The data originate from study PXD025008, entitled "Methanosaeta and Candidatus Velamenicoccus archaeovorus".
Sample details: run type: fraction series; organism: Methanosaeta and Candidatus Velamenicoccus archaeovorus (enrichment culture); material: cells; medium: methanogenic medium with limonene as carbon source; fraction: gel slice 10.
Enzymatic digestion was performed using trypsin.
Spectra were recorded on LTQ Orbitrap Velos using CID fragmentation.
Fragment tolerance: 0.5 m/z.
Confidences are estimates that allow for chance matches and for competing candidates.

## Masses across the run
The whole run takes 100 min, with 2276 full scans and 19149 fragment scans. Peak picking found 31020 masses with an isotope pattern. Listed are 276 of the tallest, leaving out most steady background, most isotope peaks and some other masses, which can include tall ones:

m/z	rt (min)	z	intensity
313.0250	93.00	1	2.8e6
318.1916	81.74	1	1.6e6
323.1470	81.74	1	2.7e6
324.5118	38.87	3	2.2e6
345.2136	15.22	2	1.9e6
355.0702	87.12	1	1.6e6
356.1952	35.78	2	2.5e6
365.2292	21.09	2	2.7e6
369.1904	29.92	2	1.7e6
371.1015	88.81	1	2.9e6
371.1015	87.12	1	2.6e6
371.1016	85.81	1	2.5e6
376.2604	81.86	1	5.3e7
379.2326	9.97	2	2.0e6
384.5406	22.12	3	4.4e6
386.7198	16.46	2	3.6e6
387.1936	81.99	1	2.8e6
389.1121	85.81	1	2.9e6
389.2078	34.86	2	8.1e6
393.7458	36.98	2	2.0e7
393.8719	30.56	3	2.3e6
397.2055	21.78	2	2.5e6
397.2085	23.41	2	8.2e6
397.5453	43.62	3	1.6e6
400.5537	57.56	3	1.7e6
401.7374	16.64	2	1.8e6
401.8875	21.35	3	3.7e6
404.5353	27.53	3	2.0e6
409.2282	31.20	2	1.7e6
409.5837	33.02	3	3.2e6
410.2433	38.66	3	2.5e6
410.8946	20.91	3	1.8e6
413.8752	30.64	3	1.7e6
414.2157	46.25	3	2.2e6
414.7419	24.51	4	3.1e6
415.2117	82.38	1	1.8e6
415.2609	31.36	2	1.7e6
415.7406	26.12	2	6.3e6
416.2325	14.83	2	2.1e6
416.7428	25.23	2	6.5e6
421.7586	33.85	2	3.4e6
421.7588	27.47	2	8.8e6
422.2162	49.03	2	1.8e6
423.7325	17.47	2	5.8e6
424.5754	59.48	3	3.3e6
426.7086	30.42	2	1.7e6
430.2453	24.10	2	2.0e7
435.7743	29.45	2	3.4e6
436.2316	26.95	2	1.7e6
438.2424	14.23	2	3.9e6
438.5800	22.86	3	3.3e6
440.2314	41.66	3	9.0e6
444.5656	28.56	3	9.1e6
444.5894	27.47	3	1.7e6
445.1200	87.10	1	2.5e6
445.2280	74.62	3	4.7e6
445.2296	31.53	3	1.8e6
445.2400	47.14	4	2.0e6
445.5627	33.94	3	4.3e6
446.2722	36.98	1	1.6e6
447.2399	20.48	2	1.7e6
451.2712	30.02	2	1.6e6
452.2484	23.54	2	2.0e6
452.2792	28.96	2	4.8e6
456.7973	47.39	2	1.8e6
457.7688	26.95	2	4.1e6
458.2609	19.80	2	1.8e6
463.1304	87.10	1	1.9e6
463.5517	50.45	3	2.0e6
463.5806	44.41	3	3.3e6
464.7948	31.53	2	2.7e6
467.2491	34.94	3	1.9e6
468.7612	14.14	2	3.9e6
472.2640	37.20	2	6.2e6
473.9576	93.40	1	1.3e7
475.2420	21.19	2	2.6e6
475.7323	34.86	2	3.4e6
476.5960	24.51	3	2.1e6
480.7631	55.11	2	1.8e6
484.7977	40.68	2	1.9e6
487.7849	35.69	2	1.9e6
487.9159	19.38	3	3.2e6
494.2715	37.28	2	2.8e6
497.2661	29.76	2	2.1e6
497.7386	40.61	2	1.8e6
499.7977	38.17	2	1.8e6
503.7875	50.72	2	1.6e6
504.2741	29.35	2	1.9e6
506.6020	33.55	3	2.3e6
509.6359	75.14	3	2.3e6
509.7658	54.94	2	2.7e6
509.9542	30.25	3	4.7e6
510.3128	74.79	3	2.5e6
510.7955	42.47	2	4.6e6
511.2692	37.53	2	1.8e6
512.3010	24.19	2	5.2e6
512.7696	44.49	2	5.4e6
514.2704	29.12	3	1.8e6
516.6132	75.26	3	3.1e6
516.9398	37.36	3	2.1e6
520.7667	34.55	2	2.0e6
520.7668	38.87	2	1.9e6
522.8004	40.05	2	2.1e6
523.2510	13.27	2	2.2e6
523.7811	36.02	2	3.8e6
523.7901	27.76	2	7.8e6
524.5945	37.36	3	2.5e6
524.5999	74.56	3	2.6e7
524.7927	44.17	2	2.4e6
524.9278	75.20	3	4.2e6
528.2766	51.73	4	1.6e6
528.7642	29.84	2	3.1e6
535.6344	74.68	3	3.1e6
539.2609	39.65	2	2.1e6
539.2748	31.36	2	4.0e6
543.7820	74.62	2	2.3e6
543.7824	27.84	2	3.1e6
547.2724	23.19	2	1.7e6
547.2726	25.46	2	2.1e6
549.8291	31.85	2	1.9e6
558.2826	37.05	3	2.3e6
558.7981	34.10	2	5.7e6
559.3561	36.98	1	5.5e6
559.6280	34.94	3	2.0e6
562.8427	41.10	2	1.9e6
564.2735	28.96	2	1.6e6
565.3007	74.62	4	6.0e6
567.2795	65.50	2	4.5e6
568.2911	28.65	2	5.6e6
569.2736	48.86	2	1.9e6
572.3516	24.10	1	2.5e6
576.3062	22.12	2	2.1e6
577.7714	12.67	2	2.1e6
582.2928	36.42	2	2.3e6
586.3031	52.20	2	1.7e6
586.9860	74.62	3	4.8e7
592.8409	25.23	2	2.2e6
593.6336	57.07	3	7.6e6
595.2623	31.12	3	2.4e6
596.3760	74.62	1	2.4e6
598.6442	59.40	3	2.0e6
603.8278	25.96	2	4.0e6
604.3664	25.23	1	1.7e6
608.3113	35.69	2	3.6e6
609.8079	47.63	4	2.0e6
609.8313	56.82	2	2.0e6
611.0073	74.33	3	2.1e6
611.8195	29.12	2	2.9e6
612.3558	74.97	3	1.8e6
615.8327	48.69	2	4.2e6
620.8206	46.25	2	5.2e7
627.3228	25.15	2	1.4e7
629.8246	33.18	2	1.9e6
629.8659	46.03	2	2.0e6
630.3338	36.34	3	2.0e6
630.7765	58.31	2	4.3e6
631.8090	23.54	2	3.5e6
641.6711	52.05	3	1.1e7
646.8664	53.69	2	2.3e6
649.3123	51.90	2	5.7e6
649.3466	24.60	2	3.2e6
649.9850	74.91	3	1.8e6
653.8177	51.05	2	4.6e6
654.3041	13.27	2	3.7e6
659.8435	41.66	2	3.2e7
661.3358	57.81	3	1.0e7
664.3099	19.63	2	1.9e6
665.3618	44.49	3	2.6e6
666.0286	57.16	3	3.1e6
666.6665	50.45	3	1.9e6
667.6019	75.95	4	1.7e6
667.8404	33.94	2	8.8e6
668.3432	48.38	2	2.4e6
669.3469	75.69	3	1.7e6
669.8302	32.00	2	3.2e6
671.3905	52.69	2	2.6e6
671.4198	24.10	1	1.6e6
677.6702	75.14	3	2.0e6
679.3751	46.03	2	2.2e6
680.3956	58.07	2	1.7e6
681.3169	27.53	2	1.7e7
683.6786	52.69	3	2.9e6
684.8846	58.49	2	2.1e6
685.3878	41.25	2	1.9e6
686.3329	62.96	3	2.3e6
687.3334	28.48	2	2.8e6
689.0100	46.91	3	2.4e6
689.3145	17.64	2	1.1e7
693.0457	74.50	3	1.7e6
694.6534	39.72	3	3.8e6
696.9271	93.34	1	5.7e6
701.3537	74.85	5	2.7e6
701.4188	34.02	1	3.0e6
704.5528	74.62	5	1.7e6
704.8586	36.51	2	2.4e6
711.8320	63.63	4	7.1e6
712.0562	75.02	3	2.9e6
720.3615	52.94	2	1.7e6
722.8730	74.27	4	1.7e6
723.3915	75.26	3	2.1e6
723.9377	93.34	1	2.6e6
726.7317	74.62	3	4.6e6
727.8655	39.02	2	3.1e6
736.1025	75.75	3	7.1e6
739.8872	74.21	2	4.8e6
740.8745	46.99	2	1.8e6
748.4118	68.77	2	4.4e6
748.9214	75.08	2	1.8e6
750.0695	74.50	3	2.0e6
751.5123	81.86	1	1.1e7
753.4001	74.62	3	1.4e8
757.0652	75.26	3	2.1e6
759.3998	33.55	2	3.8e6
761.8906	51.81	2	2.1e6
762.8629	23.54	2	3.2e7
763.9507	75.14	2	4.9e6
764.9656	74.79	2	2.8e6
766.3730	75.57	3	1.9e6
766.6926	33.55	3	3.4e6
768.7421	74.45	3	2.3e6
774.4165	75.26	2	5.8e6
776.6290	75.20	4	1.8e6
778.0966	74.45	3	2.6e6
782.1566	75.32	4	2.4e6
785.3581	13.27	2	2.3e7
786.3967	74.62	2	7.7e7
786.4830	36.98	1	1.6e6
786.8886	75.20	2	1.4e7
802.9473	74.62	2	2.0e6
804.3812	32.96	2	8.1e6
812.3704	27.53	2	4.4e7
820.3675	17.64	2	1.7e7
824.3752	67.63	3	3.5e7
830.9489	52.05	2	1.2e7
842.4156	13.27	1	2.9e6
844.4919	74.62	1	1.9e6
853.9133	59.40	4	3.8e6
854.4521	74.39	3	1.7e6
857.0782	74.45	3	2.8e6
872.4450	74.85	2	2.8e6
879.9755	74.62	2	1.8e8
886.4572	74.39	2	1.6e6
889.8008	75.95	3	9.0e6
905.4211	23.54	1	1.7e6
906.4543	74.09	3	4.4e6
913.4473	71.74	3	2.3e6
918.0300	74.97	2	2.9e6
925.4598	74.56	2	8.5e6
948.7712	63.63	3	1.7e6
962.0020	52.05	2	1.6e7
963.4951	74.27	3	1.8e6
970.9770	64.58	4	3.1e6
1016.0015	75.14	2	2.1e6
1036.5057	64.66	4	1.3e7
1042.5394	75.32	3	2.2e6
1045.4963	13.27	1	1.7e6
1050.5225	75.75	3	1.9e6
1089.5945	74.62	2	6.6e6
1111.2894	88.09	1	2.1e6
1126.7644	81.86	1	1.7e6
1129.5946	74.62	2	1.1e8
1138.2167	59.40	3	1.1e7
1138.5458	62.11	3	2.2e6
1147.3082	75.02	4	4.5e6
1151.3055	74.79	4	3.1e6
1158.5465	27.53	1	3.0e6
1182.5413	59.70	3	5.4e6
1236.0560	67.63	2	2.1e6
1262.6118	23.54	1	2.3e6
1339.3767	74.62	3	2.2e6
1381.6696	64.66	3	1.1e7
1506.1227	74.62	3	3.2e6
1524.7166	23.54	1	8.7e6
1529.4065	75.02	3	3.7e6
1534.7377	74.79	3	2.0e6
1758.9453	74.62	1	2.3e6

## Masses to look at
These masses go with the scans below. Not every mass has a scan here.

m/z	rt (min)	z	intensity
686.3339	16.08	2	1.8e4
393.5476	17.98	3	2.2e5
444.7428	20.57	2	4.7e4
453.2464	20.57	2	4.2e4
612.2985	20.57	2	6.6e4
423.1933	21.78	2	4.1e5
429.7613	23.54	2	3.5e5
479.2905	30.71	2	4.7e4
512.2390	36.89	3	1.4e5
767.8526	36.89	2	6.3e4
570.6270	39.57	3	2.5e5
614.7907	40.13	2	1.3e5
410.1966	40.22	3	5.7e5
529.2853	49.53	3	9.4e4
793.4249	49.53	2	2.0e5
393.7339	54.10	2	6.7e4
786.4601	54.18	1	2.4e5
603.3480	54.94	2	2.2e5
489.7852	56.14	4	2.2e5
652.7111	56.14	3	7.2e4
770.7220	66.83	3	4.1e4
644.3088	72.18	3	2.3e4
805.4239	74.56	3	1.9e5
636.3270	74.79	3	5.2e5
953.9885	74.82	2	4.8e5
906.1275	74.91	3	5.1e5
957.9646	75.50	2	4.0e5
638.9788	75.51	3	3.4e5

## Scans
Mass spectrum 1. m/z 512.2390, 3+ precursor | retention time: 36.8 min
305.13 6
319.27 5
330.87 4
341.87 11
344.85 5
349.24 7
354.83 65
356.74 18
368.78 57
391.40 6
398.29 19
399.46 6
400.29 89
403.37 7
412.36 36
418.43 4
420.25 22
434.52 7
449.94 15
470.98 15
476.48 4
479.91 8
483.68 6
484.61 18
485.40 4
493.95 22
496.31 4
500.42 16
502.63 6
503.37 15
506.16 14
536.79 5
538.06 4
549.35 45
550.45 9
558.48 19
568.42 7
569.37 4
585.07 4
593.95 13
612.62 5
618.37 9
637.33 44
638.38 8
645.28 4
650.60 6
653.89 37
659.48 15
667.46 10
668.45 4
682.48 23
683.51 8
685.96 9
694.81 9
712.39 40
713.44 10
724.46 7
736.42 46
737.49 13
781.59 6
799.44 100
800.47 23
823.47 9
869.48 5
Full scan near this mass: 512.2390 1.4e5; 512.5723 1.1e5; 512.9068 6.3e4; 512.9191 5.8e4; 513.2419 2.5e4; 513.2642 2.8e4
Fragment assignments:
* 349.24 = y3
* 420.25 = y4
* 549.35 = y5
* 712.39 = y6
* 356.74 = y6++
* 799.44 = y7
* 400.29 = y7++
* 449.94 = y8++
* 637.33 = b5
* 319.27 = b5++
* 736.42 = b6
* 368.78 = b6++
* 823.47 = b7
* 412.36 = b7++
* 493.95 = b8++
* 558.48 = b9++
* 593.95 = b10++
* 659.48 = b11++
* 694.81 = b12++
* 685.96 = b12-H2O++
* 550.45 = y5 iso1
* 638.38 = b5 iso1
* 713.44 = y6 iso1
* 737.49 = b6 iso1
* 800.47 = y7 iso1
Matches:
* YRADMVSYEAMAK | almost certain

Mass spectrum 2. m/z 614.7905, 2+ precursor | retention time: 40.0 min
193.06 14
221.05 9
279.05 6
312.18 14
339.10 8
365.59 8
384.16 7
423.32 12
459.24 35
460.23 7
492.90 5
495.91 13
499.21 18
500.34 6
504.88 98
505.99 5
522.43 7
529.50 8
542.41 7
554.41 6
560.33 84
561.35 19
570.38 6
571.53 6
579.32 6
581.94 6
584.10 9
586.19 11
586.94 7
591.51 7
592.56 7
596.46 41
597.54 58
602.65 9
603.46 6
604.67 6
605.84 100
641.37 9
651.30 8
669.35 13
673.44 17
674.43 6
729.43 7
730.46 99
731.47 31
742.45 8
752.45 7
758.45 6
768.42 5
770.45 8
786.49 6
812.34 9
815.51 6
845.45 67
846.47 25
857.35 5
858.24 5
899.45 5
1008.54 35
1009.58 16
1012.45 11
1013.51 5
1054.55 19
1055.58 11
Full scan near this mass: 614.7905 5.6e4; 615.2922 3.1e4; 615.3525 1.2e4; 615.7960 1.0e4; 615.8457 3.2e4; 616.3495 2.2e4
Fragment assignments:
* 312.18 = y2
* 459.24 = y3
* 560.33 = y4
* 673.44 = y5
* 730.46 = y6
* 845.45 = y7
* 423.32 = y7++
* 1008.54 = y8
* 504.88 = y8++
* 586.19 = y9++
* 221.05 = b2
* 384.16 = b3
* 499.21 = b4
* 669.35 = b6
* 770.45 = b7
* 1054.55 = b9
* 542.41 = y4-H2O
* 495.91 = y8-H2O++
* 651.30 = b6-H2O
* 752.45 = b7-H2O
* 899.45 = b8-H2O
* 193.06 = a2
* 641.37 = a6
* 742.45 = a7
* 605.84 = parent-H2O++
* 460.23 = y3 iso1
* 500.34 = b4 iso1
* 561.35 = y4 iso1
* 674.43 = y5 iso1
* 731.47 = y6 iso1
* 846.47 = y7 iso1
* 1009.58 = y8 iso1
* 1055.58 = b9 iso1
Matches:
* GYYDGLTFHR | almost certain

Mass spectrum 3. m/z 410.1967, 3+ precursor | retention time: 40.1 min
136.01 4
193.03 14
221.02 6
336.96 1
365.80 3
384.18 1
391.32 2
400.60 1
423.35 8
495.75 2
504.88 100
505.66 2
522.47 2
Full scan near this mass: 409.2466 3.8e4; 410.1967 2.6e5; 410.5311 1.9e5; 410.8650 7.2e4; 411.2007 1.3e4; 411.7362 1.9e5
The same neutral mass as scan 2, in a different charge state and at about the same time. Shared peaks include that scan's b2, y7++ and y8++.
Fragment assignments:
* 365.80 = y6++
* 423.35 = y7++
* 504.88 = y8++
* 221.02 = b2
* 193.03 = a2
* 136.01 = imm. Y
Matches:
* GYYDGLTFHR | highly likely

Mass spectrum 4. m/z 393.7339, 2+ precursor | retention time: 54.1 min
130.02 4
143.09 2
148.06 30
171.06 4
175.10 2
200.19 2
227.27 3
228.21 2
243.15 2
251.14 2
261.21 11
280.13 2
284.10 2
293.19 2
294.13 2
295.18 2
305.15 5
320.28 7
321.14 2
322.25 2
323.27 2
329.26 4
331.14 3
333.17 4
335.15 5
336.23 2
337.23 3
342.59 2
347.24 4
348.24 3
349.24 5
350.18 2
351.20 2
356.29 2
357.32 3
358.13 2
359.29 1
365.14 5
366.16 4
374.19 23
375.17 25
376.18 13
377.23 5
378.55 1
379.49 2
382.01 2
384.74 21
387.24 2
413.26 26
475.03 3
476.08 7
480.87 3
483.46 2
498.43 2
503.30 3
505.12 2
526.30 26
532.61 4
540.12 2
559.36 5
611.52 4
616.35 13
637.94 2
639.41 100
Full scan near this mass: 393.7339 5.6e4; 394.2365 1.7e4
Fragment assignments:
* 148.06 = y1
* 261.21 = y2
* 374.19 = y3
* 503.30 = y4
* 616.35 = y5
* 171.06 = b2
* 284.10 = b3
* 413.26 = b4
* 526.30 = b5
* 639.41 = b6
* 130.02 = y1-H2O
* 356.29 = y3-H2O
* 384.74 = parent-H2O++
Matches:
* AVLEIIE | almost certain

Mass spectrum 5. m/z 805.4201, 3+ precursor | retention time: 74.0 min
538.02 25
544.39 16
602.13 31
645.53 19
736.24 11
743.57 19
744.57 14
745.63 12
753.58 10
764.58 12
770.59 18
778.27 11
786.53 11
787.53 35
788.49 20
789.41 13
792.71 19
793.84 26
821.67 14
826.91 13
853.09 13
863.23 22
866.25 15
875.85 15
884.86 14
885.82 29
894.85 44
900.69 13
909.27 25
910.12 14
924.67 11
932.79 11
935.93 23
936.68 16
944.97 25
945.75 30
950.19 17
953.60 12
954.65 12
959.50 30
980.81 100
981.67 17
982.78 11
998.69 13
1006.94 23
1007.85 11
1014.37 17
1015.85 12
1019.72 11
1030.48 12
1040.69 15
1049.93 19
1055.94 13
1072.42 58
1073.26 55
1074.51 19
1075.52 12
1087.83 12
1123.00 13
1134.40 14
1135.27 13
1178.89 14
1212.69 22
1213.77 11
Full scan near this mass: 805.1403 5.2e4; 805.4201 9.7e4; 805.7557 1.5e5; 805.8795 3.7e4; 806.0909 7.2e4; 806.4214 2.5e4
Fragment assignments:
* 544.39 = y6
* 645.53 = y7
* 602.13 = y12++
* 1015.85 = y21++
* 953.60 = b10
* 1212.69 = b13
* 770.59 = b16++
* 935.93 = b19++
* 1040.69 = b11 or b22-H2O++
* 1213.77 = b13 iso1
Matches:
* EIAALVGGELSGDPETMVTGVAGLK | highly likely

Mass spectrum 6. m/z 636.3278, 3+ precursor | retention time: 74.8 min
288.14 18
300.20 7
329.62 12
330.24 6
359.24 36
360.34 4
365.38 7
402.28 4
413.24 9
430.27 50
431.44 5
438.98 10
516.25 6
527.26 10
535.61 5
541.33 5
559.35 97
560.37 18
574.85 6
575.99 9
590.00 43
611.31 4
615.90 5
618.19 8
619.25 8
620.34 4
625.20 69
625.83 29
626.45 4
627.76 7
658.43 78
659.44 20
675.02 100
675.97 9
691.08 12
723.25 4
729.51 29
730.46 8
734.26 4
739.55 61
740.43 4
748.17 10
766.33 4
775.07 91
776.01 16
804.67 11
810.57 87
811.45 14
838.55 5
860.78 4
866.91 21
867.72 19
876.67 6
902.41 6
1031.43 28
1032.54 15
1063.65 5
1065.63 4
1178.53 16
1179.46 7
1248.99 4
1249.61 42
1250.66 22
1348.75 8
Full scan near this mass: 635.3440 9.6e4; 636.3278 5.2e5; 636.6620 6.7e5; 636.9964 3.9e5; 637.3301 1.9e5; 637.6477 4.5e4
Fragment assignments:
* 288.14 = y2
* 359.24 = y3
* 430.27 = y4
* 559.35 = y5
* 658.43 = y6
* 329.62 = y6++
* 729.51 = y7
* 365.38 = y7++
* 438.98 = y8++
* 691.08 = y12++
* 748.17 = y13++
* 804.67 = y14++
* 300.20 = b2
* 413.24 = b3
* 527.26 = b4
* 902.41 = b7
* 1031.43 = b8
* 516.25 = b8++
* 1178.53 = b9
* 590.00 = b9++
* 1249.61 = b10
* 625.20 = b10++
* 1348.75 = b11
* 675.02 = b11++
* 739.55 = b12++
* 775.07 = b13++
* 810.57 = b14++
* 866.91 = b15++
* 541.33 = y5-H2O
* 360.34 = y3 iso1
* 431.44 = y4 iso1
* 560.37 = y5 iso1
* 659.44 = y6 iso1
* 730.46 = y7 iso1
* 1032.54 = b8 iso1
* 1179.46 = b9 iso1
* 1250.66 = b10 iso1
Matches:
* WIINPYDEFAVEAALR | almost certain

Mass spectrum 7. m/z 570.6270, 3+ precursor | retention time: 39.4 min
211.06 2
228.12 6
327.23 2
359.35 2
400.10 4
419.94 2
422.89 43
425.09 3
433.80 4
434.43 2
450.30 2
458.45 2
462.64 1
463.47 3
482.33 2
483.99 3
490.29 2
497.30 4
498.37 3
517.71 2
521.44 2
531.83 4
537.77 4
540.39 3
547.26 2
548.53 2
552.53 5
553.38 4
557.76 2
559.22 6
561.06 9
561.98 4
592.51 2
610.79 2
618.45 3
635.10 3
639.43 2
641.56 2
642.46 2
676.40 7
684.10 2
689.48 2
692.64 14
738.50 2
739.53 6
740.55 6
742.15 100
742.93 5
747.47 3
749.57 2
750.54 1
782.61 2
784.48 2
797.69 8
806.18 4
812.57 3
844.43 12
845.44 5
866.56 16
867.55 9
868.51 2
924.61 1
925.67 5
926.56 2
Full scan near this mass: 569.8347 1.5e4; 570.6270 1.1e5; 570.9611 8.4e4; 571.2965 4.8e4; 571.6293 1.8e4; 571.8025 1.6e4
Fragment assignments:
* 490.29 = y4
* 747.47 = y6
* 844.43 = y7
* 422.89 = y7++
* 635.10 = y12++
* 692.64 = y13++
* 742.15 = y14++
* 806.18 = y15++
* 228.12 = b2
* 866.56 = b9
* 433.80 = b9++
* 845.44 = y7 iso1
* 867.55 = b9 iso1
Matches:
* VQVDKPAGAPAWMPDK | almost certain

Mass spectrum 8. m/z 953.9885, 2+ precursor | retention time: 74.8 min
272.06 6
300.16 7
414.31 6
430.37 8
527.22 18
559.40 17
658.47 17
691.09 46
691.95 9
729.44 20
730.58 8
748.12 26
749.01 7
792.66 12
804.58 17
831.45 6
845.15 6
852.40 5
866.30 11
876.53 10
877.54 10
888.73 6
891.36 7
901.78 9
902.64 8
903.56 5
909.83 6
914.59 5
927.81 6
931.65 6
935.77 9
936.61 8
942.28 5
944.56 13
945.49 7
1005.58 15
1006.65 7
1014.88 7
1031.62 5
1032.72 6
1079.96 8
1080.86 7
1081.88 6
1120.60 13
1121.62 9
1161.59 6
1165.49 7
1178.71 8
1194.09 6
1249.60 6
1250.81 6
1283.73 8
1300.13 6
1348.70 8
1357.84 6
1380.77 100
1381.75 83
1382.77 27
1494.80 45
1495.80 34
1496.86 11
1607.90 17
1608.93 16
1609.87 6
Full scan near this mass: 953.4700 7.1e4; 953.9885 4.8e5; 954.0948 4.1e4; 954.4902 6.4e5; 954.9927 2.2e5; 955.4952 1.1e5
The same neutral mass as scan 6, at another charge and at about the same time. Shared peaks include that scan's b11, y4, y5, y6, y7, y12++, y13++ and y14++.
Fragment assignments:
* 430.37 = y4
* 559.40 = y5
* 658.47 = y6
* 729.44 = y7
* 876.53 = y8
* 1005.58 = y9
* 1120.60 = y10
* 1283.73 = y11
* 1380.77 = y12
* 691.09 = y12++
* 1494.80 = y13
* 748.12 = y13++
* 1607.90 = y14
* 804.58 = y14++
* 300.16 = b2
* 527.22 = b4
* 1031.62 = b8
* 1178.71 = b9
* 1249.60 = b10
* 1348.70 = b11
* 1161.59 = b9-NH3
* 730.58 = y7 iso1
* 1006.65 = y9 iso1
* 1121.62 = y10 iso1
* 1381.75 = y12 iso1
* 1495.80 = y13 iso1
* 1608.93 = y14 iso1
Matches:
* WIINPYDEFAVEAALR | almost certain

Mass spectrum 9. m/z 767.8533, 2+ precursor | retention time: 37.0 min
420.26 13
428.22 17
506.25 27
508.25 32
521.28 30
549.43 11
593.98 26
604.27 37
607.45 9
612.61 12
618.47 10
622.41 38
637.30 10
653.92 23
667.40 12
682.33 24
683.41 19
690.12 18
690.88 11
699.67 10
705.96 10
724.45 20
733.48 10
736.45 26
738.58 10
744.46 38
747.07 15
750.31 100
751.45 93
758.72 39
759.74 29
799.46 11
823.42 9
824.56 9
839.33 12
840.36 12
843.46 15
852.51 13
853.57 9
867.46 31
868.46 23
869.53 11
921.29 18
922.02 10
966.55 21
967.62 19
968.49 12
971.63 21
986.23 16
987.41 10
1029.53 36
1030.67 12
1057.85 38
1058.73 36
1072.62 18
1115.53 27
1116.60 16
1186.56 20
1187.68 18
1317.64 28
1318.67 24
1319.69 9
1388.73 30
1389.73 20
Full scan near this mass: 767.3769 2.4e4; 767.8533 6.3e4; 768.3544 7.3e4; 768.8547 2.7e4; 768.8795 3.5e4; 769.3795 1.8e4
The same neutral mass as scan 1, at another charge and at about the same time. The peaks in common include that scan's b5, b6, b7, b10++, y4 and y7.
Fragment assignments:
* 420.26 = y4
* 799.46 = y7
* 1029.53 = y9
* 506.25 = b4
* 637.30 = b5
* 736.45 = b6
* 823.42 = b7
* 1115.53 = b9
* 1186.56 = b10
* 593.98 = b10++
* 1317.64 = b11
* 1388.73 = b12
* 758.72 = parent-H2O++
* 1030.67 = y9 iso1
* 1116.60 = b9 iso1
* 1187.68 = b10 iso1
* 1318.67 = b11 iso1
* 1389.73 = b12 iso1
Matches:
* YRADMVSYEAMAK | almost certain

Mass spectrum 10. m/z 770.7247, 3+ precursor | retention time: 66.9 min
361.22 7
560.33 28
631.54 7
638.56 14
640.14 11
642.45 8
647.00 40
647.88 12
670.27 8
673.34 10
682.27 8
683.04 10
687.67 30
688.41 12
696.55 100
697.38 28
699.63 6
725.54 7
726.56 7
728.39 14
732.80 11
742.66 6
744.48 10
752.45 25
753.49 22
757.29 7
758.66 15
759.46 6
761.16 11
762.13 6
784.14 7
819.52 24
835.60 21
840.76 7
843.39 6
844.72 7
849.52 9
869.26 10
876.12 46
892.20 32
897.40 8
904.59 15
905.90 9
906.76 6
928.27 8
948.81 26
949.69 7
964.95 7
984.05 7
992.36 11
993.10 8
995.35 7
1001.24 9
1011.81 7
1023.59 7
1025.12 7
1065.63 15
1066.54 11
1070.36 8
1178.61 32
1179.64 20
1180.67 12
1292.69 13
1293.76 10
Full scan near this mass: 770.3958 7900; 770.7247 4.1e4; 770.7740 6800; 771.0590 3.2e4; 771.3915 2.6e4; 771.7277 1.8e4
Fragment assignments:
* 560.33 = y5
* 673.34 = y6
* 744.48 = y7
* 849.52 = y17++
* 905.90 = y18++
* 728.39 = b7
* 784.14 = b16++
* 819.52 = b17++
* 876.12 = b18++
* 904.59 = b19++
* 1011.81 = b21++
Matches:
* VDDAVLDPDNGVVSGLALGDVNR | highly likely

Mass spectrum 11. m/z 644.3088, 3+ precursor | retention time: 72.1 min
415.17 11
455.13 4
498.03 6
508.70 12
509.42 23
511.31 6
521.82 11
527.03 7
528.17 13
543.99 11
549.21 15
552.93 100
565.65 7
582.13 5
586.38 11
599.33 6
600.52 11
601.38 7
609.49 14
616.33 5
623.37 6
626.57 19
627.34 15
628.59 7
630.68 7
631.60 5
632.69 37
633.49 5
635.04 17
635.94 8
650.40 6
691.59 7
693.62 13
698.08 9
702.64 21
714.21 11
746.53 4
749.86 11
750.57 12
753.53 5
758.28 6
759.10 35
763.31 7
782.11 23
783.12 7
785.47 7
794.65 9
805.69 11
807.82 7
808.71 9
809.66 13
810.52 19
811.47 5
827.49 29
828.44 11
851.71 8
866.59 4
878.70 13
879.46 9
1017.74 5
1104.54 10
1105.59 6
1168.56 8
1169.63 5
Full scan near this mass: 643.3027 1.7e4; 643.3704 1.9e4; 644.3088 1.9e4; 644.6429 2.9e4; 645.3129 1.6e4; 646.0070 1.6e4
Fragment assignments:
* 549.21 = y4
* 650.40 = y5
* 763.31 = y6
* 1104.54 = y9
* 552.93 = y9++
* 609.49 = y10++
* 702.64 = y12++
* 759.10 = y13++
* 794.65 = y14++
* 851.71 = y15++
* 415.17 = b4
* 528.17 = b5
* 599.33 = b6
* 714.21 = b7
* 1168.56 = b11
* 749.86 = y13-H2O++
* 632.69 = b12-H2O++
* 1105.59 = y9 iso1
* 1169.63 = b11 iso1
Matches:
* DNNALADIPEDLTNLM(+15.99)R | almost certain

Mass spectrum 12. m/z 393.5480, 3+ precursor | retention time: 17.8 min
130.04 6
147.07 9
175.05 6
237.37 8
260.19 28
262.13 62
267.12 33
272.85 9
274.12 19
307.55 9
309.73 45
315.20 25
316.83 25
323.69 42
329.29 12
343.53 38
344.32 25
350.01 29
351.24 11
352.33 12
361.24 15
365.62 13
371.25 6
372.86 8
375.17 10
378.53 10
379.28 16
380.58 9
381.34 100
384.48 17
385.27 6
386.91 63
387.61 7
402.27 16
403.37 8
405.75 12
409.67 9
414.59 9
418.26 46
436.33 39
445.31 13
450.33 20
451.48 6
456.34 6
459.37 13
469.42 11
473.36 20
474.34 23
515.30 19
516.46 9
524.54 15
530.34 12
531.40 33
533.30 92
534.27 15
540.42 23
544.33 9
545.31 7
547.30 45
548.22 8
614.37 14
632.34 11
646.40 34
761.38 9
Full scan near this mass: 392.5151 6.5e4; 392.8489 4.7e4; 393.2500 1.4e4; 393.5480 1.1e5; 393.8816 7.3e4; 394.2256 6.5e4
Fragment assignments: no assignments
Matches: unassigned

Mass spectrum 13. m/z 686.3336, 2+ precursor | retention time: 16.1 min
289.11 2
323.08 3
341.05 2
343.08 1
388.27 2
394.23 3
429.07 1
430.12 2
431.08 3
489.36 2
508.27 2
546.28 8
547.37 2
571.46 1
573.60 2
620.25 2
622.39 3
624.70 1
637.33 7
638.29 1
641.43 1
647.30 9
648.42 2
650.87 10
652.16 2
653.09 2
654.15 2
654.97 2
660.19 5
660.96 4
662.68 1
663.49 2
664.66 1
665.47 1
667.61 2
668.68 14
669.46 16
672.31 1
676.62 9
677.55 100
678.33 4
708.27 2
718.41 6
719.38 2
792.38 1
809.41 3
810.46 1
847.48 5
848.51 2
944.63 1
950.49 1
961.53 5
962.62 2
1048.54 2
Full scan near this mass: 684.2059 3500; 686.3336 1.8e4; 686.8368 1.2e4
Fragment assignments: no assignments
Matches: unknown

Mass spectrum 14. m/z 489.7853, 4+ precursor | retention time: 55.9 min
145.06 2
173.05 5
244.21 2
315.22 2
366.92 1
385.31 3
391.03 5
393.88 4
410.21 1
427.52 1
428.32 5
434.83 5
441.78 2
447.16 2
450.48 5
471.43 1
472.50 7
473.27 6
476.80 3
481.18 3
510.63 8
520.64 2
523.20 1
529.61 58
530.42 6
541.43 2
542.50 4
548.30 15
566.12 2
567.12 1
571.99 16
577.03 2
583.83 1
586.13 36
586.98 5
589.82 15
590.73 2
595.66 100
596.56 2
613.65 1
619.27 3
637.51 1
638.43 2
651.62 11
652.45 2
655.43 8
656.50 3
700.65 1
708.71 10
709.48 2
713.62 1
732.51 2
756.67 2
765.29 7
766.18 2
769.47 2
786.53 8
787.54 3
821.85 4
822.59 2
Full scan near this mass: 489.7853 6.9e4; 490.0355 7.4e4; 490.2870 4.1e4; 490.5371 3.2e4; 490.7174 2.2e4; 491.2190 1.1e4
Fragment assignments:
* 529.61 = y9++
* 586.13 = y10++
* 651.62 = y11++
* 708.71 = y12++
* 765.29 = y13++
* 548.30 = y14+++
* 571.99 = y15+++
* 595.66 = y16+++
* 173.05 = b2
* 244.21 = b3
* 315.22 = b4
* 428.32 = b5
* 541.43 = b6
* 655.43 = b7
* 786.53 = b8
* 450.48 = b9++
* 638.43 = b7-NH3
* 769.47 = b8-NH3
* 589.82 = y16-H2O+++ or y16-NH3+++
* 656.50 = b7 iso1
* 787.54 = b8 iso1
Matches:
* TAAAILNMLSEKPEVLKK | almost certain

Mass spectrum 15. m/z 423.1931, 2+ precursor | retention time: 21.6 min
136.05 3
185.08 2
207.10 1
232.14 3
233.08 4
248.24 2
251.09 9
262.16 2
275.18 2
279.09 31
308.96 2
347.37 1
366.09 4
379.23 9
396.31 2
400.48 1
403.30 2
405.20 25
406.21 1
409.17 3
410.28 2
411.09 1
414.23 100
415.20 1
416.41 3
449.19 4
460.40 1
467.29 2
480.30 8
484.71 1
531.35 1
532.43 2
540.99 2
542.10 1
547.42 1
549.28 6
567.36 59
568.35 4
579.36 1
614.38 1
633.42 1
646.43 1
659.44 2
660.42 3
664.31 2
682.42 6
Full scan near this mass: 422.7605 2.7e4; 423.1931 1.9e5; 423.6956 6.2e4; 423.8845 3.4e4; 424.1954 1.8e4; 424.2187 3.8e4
Fragment assignments:
* 232.14 = y2
* 379.23 = y3
* 480.30 = y4
* 567.36 = y5
* 682.42 = y6
* 279.09 = b2
* 366.09 = b3
* 467.29 = b4
* 549.28 = y5-H2O
* 275.18 = y5-H2O++
* 664.31 = y6-H2O
* 449.19 = b4-H2O
* 251.09 = a2
* 414.23 = parent-H2O++
* 568.35 = y5 iso1
Matches:
* YDSTFGR | almost certain

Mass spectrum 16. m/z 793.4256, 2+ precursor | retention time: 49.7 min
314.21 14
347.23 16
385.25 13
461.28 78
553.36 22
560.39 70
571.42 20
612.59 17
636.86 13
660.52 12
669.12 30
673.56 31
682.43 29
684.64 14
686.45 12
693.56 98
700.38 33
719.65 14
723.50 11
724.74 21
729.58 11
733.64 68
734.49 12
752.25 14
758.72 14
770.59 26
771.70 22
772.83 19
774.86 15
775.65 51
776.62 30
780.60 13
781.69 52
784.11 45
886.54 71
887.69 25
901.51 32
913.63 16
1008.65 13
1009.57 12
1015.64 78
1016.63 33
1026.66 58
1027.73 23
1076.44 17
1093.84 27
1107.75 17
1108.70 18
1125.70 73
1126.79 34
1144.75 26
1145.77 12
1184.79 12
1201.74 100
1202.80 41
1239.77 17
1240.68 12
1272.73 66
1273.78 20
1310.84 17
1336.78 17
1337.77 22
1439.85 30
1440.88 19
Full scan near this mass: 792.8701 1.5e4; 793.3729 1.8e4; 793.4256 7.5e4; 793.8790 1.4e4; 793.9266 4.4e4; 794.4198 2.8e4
Fragment assignments:
* 347.23 = y3
* 461.28 = y4
* 560.39 = y5
* 673.56 = y6
* 886.54 = y8
* 1015.64 = y9
* 1144.75 = y10
* 1201.74 = y11
* 1272.73 = y12
* 636.86 = y12++
* 693.56 = y13++
* 314.21 = b3
* 385.25 = b4
* 571.42 = b6
* 700.38 = b7
* 913.63 = b9
* 1026.66 = b10
* 1125.70 = b11
* 1239.77 = b12
* 1310.84 = b13
* 1439.85 = b14
* 553.36 = b6-H2O
* 682.43 = b7-H2O
* 1008.65 = b10-H2O
* 1107.75 = b11-H2O
* 1108.70 = b11-NH3
* 784.11 = parent-H2O++
* 887.69 = y8 iso1
* 1016.63 = y9 iso1
* 1027.73 = b10 iso1
* 1126.79 = b11 iso1
* 1145.77 = y10 iso1
* 1202.80 = y11 iso1
* 1240.68 = b12 iso1
* 1273.78 = y12 iso1
* 1440.88 = b14 iso1
Matches:
* SLLAGEEVNIVNAEK | almost certain

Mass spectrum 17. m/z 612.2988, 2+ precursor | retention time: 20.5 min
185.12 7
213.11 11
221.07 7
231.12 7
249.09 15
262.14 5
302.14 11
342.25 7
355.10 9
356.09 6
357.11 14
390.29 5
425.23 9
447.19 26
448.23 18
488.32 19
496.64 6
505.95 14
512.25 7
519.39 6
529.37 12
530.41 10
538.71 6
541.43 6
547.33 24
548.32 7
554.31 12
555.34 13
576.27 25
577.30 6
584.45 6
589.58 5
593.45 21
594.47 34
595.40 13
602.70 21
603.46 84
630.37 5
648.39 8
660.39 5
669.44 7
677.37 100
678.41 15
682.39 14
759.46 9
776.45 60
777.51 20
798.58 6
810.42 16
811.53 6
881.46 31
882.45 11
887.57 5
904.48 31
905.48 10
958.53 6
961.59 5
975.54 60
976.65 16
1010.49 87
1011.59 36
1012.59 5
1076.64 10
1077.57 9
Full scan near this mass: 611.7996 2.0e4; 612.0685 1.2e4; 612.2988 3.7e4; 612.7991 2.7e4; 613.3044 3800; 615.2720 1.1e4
Fragment assignments:
* 262.14 = y2
* 425.23 = y3
* 554.31 = y4
* 682.39 = y5
* 810.42 = y6
* 881.46 = y7
* 1010.49 = y8
* 505.95 = y8++
* 555.34 = y9++
* 213.11 = b2
* 342.25 = b3
* 541.43 = b5
* 669.44 = b6
* 798.58 = b7
* 961.59 = b8
* 1076.64 = b9
* 185.12 = a2
* 602.70 = parent-H2O++
* 811.53 = y6 iso1
* 882.45 = y7 iso1
* 1011.59 = y8 iso1
Matches:
* LVEAQQEYDK selected as M+1 | highly likely

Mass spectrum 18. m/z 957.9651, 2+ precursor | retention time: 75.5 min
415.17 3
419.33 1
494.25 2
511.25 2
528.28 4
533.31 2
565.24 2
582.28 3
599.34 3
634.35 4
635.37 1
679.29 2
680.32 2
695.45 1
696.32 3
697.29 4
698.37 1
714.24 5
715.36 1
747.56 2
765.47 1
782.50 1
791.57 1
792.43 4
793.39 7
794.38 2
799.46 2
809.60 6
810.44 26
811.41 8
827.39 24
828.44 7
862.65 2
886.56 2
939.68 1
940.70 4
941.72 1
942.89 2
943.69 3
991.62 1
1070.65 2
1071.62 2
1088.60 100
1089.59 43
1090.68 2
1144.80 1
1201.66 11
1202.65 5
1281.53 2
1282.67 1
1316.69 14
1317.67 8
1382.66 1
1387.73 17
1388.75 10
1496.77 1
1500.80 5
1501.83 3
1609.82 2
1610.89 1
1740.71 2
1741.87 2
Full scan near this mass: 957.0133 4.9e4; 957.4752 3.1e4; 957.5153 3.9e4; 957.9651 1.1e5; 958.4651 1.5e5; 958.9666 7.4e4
Against scan 11, this peptide measures about 15.99 Da lighter. Recurring here: scan 11's b4, b5, b6 and b7. Moved by the same mass: scan 11's y4 to 533.31, y5 to 634.35, y6 to 747.56, y9 to 1088.60.
Fragment assignments:
* 533.31 = y4
* 634.35 = y5
* 747.56 = y6
* 862.65 = y7
* 1088.60 = y9
* 1201.66 = y10
* 1316.69 = y11
* 1387.73 = y12
* 1500.80 = y13
* 415.17 = b4
* 528.28 = b5
* 599.34 = b6
* 714.24 = b7
* 827.39 = b8
* 1382.66 = b13
* 1609.82 = b15
* 511.25 = b5-NH3
* 582.28 = b6-NH3
* 696.32 = b7-H2O
* 697.29 = b7-NH3
* 810.44 = b8-NH3
* 799.46 = a8
* 635.37 = y5 iso1
* 698.37 = b7-NH3 iso1
* 715.36 = b7 iso1
* 811.41 = b8-NH3 iso1
* 828.44 = b8 iso1
* 1089.59 = y9 iso1
* 1202.65 = y10 iso1
* 1317.67 = y11 iso1
* 1388.75 = y12 iso1
* 1501.83 = y13 iso1
* 1610.89 = b15 iso1
Matches:
* DNNALADIPEDLTNLMR | almost certain

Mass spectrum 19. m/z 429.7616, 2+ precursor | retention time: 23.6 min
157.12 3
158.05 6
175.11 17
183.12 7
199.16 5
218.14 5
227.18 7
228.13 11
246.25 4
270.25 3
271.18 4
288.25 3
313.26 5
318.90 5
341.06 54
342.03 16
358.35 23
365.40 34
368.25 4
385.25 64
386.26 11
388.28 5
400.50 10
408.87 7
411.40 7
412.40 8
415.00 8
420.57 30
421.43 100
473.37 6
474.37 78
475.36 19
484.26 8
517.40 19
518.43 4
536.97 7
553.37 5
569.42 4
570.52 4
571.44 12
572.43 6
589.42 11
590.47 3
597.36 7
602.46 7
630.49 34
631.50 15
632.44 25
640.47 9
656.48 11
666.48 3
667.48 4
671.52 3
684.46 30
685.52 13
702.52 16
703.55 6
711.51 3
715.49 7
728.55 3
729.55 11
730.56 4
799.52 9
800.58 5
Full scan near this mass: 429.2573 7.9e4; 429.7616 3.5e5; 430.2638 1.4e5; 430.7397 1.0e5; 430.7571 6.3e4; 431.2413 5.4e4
Fragment assignments:
* 175.11 = y1
* 288.25 = y2
* 474.37 = y4
* 589.42 = y5
* 702.52 = y6
* 385.25 = b3
* 484.26 = b4
* 571.44 = b5
* 684.46 = b6
* 157.12 = y1-H2O
* 358.35 = y3-NH3
* 368.25 = b3-NH3
* 553.37 = b5-H2O
* 666.48 = b6-H2O
* 667.48 = b6-NH3
* 656.48 = a6
* 420.57 = parent-H2O++
* 386.26 = b3 iso1
* 475.36 = y4 iso1
* 590.47 = y5 iso1
* 685.52 = b6 iso1
* 703.55 = y6 iso1
Matches:
* RIDVSLR | highly likely

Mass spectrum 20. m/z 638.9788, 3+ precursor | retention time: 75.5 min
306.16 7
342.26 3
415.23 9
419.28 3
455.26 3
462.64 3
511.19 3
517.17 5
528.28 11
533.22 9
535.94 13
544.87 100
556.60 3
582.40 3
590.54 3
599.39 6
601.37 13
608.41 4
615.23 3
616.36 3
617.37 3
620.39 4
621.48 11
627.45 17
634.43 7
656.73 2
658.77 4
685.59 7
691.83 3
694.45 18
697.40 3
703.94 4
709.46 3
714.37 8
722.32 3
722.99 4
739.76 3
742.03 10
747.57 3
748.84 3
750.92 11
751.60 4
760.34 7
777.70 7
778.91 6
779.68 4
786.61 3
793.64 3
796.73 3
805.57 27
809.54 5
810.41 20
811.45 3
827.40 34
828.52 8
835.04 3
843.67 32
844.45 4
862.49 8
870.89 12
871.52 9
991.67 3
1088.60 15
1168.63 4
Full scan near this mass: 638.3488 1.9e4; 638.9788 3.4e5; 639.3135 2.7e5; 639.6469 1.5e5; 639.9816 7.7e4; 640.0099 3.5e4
Same neutral mass as scan 18, at another charge and at about the same time. The peaks in common include that scan's b6, b7, b8, y4, y5, y6, y7 and y9.
Fragment assignments:
* 306.16 = y2
* 419.28 = y3
* 533.22 = y4
* 634.43 = y5
* 747.57 = y6
* 862.49 = y7
* 991.67 = y8
* 1088.60 = y9
* 544.87 = y9++
* 601.37 = y10++
* 694.45 = y12++
* 750.92 = y13++
* 786.61 = y14++
* 843.67 = y15++
* 415.23 = b4
* 528.28 = b5
* 599.39 = b6
* 714.37 = b7
* 827.40 = b8
* 1168.63 = b11
* 691.83 = b13++
* 748.84 = b14++
* 805.57 = b15++
* 870.89 = b16++
* 616.36 = y5-H2O
* 535.94 = y9-H2O++
* 742.03 = y13-H2O++
* 810.41 = b8-NH3
* 811.45 = b8-NH3 iso1
* 828.52 = b8 iso1
Matches:
* DNNALADIPEDLTNLMR | almost certain

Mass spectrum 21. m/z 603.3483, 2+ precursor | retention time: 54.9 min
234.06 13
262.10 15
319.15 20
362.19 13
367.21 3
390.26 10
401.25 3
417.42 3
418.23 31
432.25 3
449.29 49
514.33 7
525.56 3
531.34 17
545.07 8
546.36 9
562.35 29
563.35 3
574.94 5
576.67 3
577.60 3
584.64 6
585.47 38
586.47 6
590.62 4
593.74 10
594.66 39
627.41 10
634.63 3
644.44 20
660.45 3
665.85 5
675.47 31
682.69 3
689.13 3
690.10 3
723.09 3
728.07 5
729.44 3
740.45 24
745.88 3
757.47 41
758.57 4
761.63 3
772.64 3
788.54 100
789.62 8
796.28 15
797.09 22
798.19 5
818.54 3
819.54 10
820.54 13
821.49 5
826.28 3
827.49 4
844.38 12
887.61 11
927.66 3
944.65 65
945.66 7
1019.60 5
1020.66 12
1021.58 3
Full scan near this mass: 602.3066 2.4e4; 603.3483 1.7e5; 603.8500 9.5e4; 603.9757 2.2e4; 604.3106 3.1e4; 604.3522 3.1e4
Fragment assignments:
* 362.19 = y3
* 449.29 = y4
* 562.35 = y5
* 675.47 = y6
* 788.54 = y7
* 887.61 = y8
* 944.65 = y9
* 546.36 = y10++
* 262.10 = b2
* 319.15 = b3
* 418.23 = b4
* 531.34 = b5
* 644.44 = b6
* 757.47 = b7
* 844.38 = b8
* 432.25 = y4-NH3
* 401.25 = b4-NH3
* 514.33 = b5-NH3
* 627.41 = b6-NH3
* 740.45 = b7-NH3
* 827.49 = b8-NH3
* 234.06 = a2
* 390.26 = a4
* 594.66 = parent-H2O++
* 563.35 = y5 iso1
* 758.57 = b7 iso1
* 789.62 = y7 iso1
Matches:
* NFGVLILSTNK | almost certain

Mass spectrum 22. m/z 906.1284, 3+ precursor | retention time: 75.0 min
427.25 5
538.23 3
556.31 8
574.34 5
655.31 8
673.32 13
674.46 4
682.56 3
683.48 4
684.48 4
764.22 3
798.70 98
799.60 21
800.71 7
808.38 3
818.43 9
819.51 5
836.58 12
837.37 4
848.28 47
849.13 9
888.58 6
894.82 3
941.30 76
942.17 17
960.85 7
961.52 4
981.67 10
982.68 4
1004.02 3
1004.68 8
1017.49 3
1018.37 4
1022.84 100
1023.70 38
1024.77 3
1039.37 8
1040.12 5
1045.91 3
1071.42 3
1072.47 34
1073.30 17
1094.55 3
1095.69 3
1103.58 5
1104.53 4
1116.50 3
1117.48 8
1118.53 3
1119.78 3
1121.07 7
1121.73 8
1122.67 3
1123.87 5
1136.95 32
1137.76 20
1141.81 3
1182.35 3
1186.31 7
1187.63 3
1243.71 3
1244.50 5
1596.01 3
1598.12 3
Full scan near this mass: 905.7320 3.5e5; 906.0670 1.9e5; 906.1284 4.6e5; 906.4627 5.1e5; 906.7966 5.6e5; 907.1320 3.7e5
Fragment assignments:
* 684.48 = y6
* 981.67 = y9
* 1596.01 = y15
* 798.70 = y15++
* 848.28 = y16++
* 941.30 = y17++
* 1022.84 = y18++
* 1072.47 = y19++
* 1136.95 = y20++
* 1186.31 = y21++
* 1243.71 = y22++
* 574.34 = b5
* 673.32 = b6
* 836.58 = b7
* 1121.73 = b9
* 427.25 = b4-H2O
* 556.31 = b5-H2O
* 655.31 = b6-H2O
* 818.43 = b7-H2O
* 1004.68 = b8-H2O
* 1103.58 = b9-H2O
* 674.46 = b6 iso1
* 819.51 = b7-H2O iso1
* 982.68 = y9 iso1
* 1104.53 = b9-H2O iso1
* 1122.67 = b9 iso1
Matches:
* ETDVEVYWVPGAFEIPTVAMHVVK | highly likely

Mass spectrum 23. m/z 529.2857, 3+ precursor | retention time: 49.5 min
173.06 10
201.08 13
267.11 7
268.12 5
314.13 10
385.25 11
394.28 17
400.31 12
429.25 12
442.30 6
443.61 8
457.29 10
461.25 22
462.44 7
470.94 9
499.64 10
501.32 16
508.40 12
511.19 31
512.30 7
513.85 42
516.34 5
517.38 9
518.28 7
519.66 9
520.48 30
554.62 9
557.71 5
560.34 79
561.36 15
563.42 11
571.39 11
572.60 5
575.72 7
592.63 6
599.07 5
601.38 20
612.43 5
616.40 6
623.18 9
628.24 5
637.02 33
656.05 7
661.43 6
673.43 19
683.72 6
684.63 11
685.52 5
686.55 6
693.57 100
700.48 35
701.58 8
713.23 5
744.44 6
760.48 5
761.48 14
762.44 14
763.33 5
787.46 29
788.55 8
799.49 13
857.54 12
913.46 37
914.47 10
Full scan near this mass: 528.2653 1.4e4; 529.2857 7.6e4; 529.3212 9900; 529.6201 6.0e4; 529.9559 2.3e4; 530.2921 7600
The same neutral mass as scan 16, in a different charge state and at about the same time. Shared peaks include scan 16's b6, b7, b9, y4, y5, y6, y12++ and y13++.
Fragment assignments:
* 461.25 = y4
* 560.34 = y5
* 673.43 = y6
* 787.46 = y7
* 394.28 = y7++
* 508.40 = y9++
* 601.38 = y11++
* 637.02 = y12++
* 693.57 = y13++
* 201.08 = b2
* 314.13 = b3
* 385.25 = b4
* 442.30 = b5
* 571.39 = b6
* 700.48 = b7
* 799.49 = b8
* 400.31 = b8++
* 913.46 = b9
* 457.29 = b9++
* 513.85 = b10++
* 563.42 = b11++
* 656.05 = b13++
* 462.44 = y4 iso1
* 561.36 = y5 iso1
* 701.58 = b7 iso1
* 788.55 = y7 iso1
* 914.47 = b9 iso1
Matches:
* SLLAGEEVNIVNAEK | almost certain

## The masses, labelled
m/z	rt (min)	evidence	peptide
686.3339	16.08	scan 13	unknown
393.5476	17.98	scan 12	unknown
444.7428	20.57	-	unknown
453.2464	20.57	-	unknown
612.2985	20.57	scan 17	LVEAQQEYDK selected as M+1
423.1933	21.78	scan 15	YDSTFGR
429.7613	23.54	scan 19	RIDVSLR
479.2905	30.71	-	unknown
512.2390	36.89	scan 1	YRADMVSYEAMAK
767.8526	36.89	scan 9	YRADMVSYEAMAK
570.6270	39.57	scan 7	VQVDKPAGAPAWMPDK
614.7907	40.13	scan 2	GYYDGLTFHR
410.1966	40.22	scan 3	GYYDGLTFHR
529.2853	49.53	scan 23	SLLAGEEVNIVNAEK
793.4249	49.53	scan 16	SLLAGEEVNIVNAEK
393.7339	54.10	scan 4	AVLEIIE
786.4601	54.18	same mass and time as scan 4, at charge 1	AVLEIIE
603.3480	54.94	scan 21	NFGVLILSTNK
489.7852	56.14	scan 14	TAAAILNMLSEKPEVLKK
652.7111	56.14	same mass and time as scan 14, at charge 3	TAAAILNMLSEKPEVLKK
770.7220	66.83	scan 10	VDDAVLDPDNGVVSGLALGDVNR
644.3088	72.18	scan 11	DNNALADIPEDLTNLM(+15.99)R
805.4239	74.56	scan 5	EIAALVGGELSGDPETMVTGVAGLK
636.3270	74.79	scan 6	WIINPYDEFAVEAALR
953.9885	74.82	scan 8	WIINPYDEFAVEAALR
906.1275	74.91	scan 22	ETDVEVYWVPGAFEIPTVAMHVVK
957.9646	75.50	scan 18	DNNALADIPEDLTNLMR
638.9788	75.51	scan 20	DNNALADIPEDLTNLMR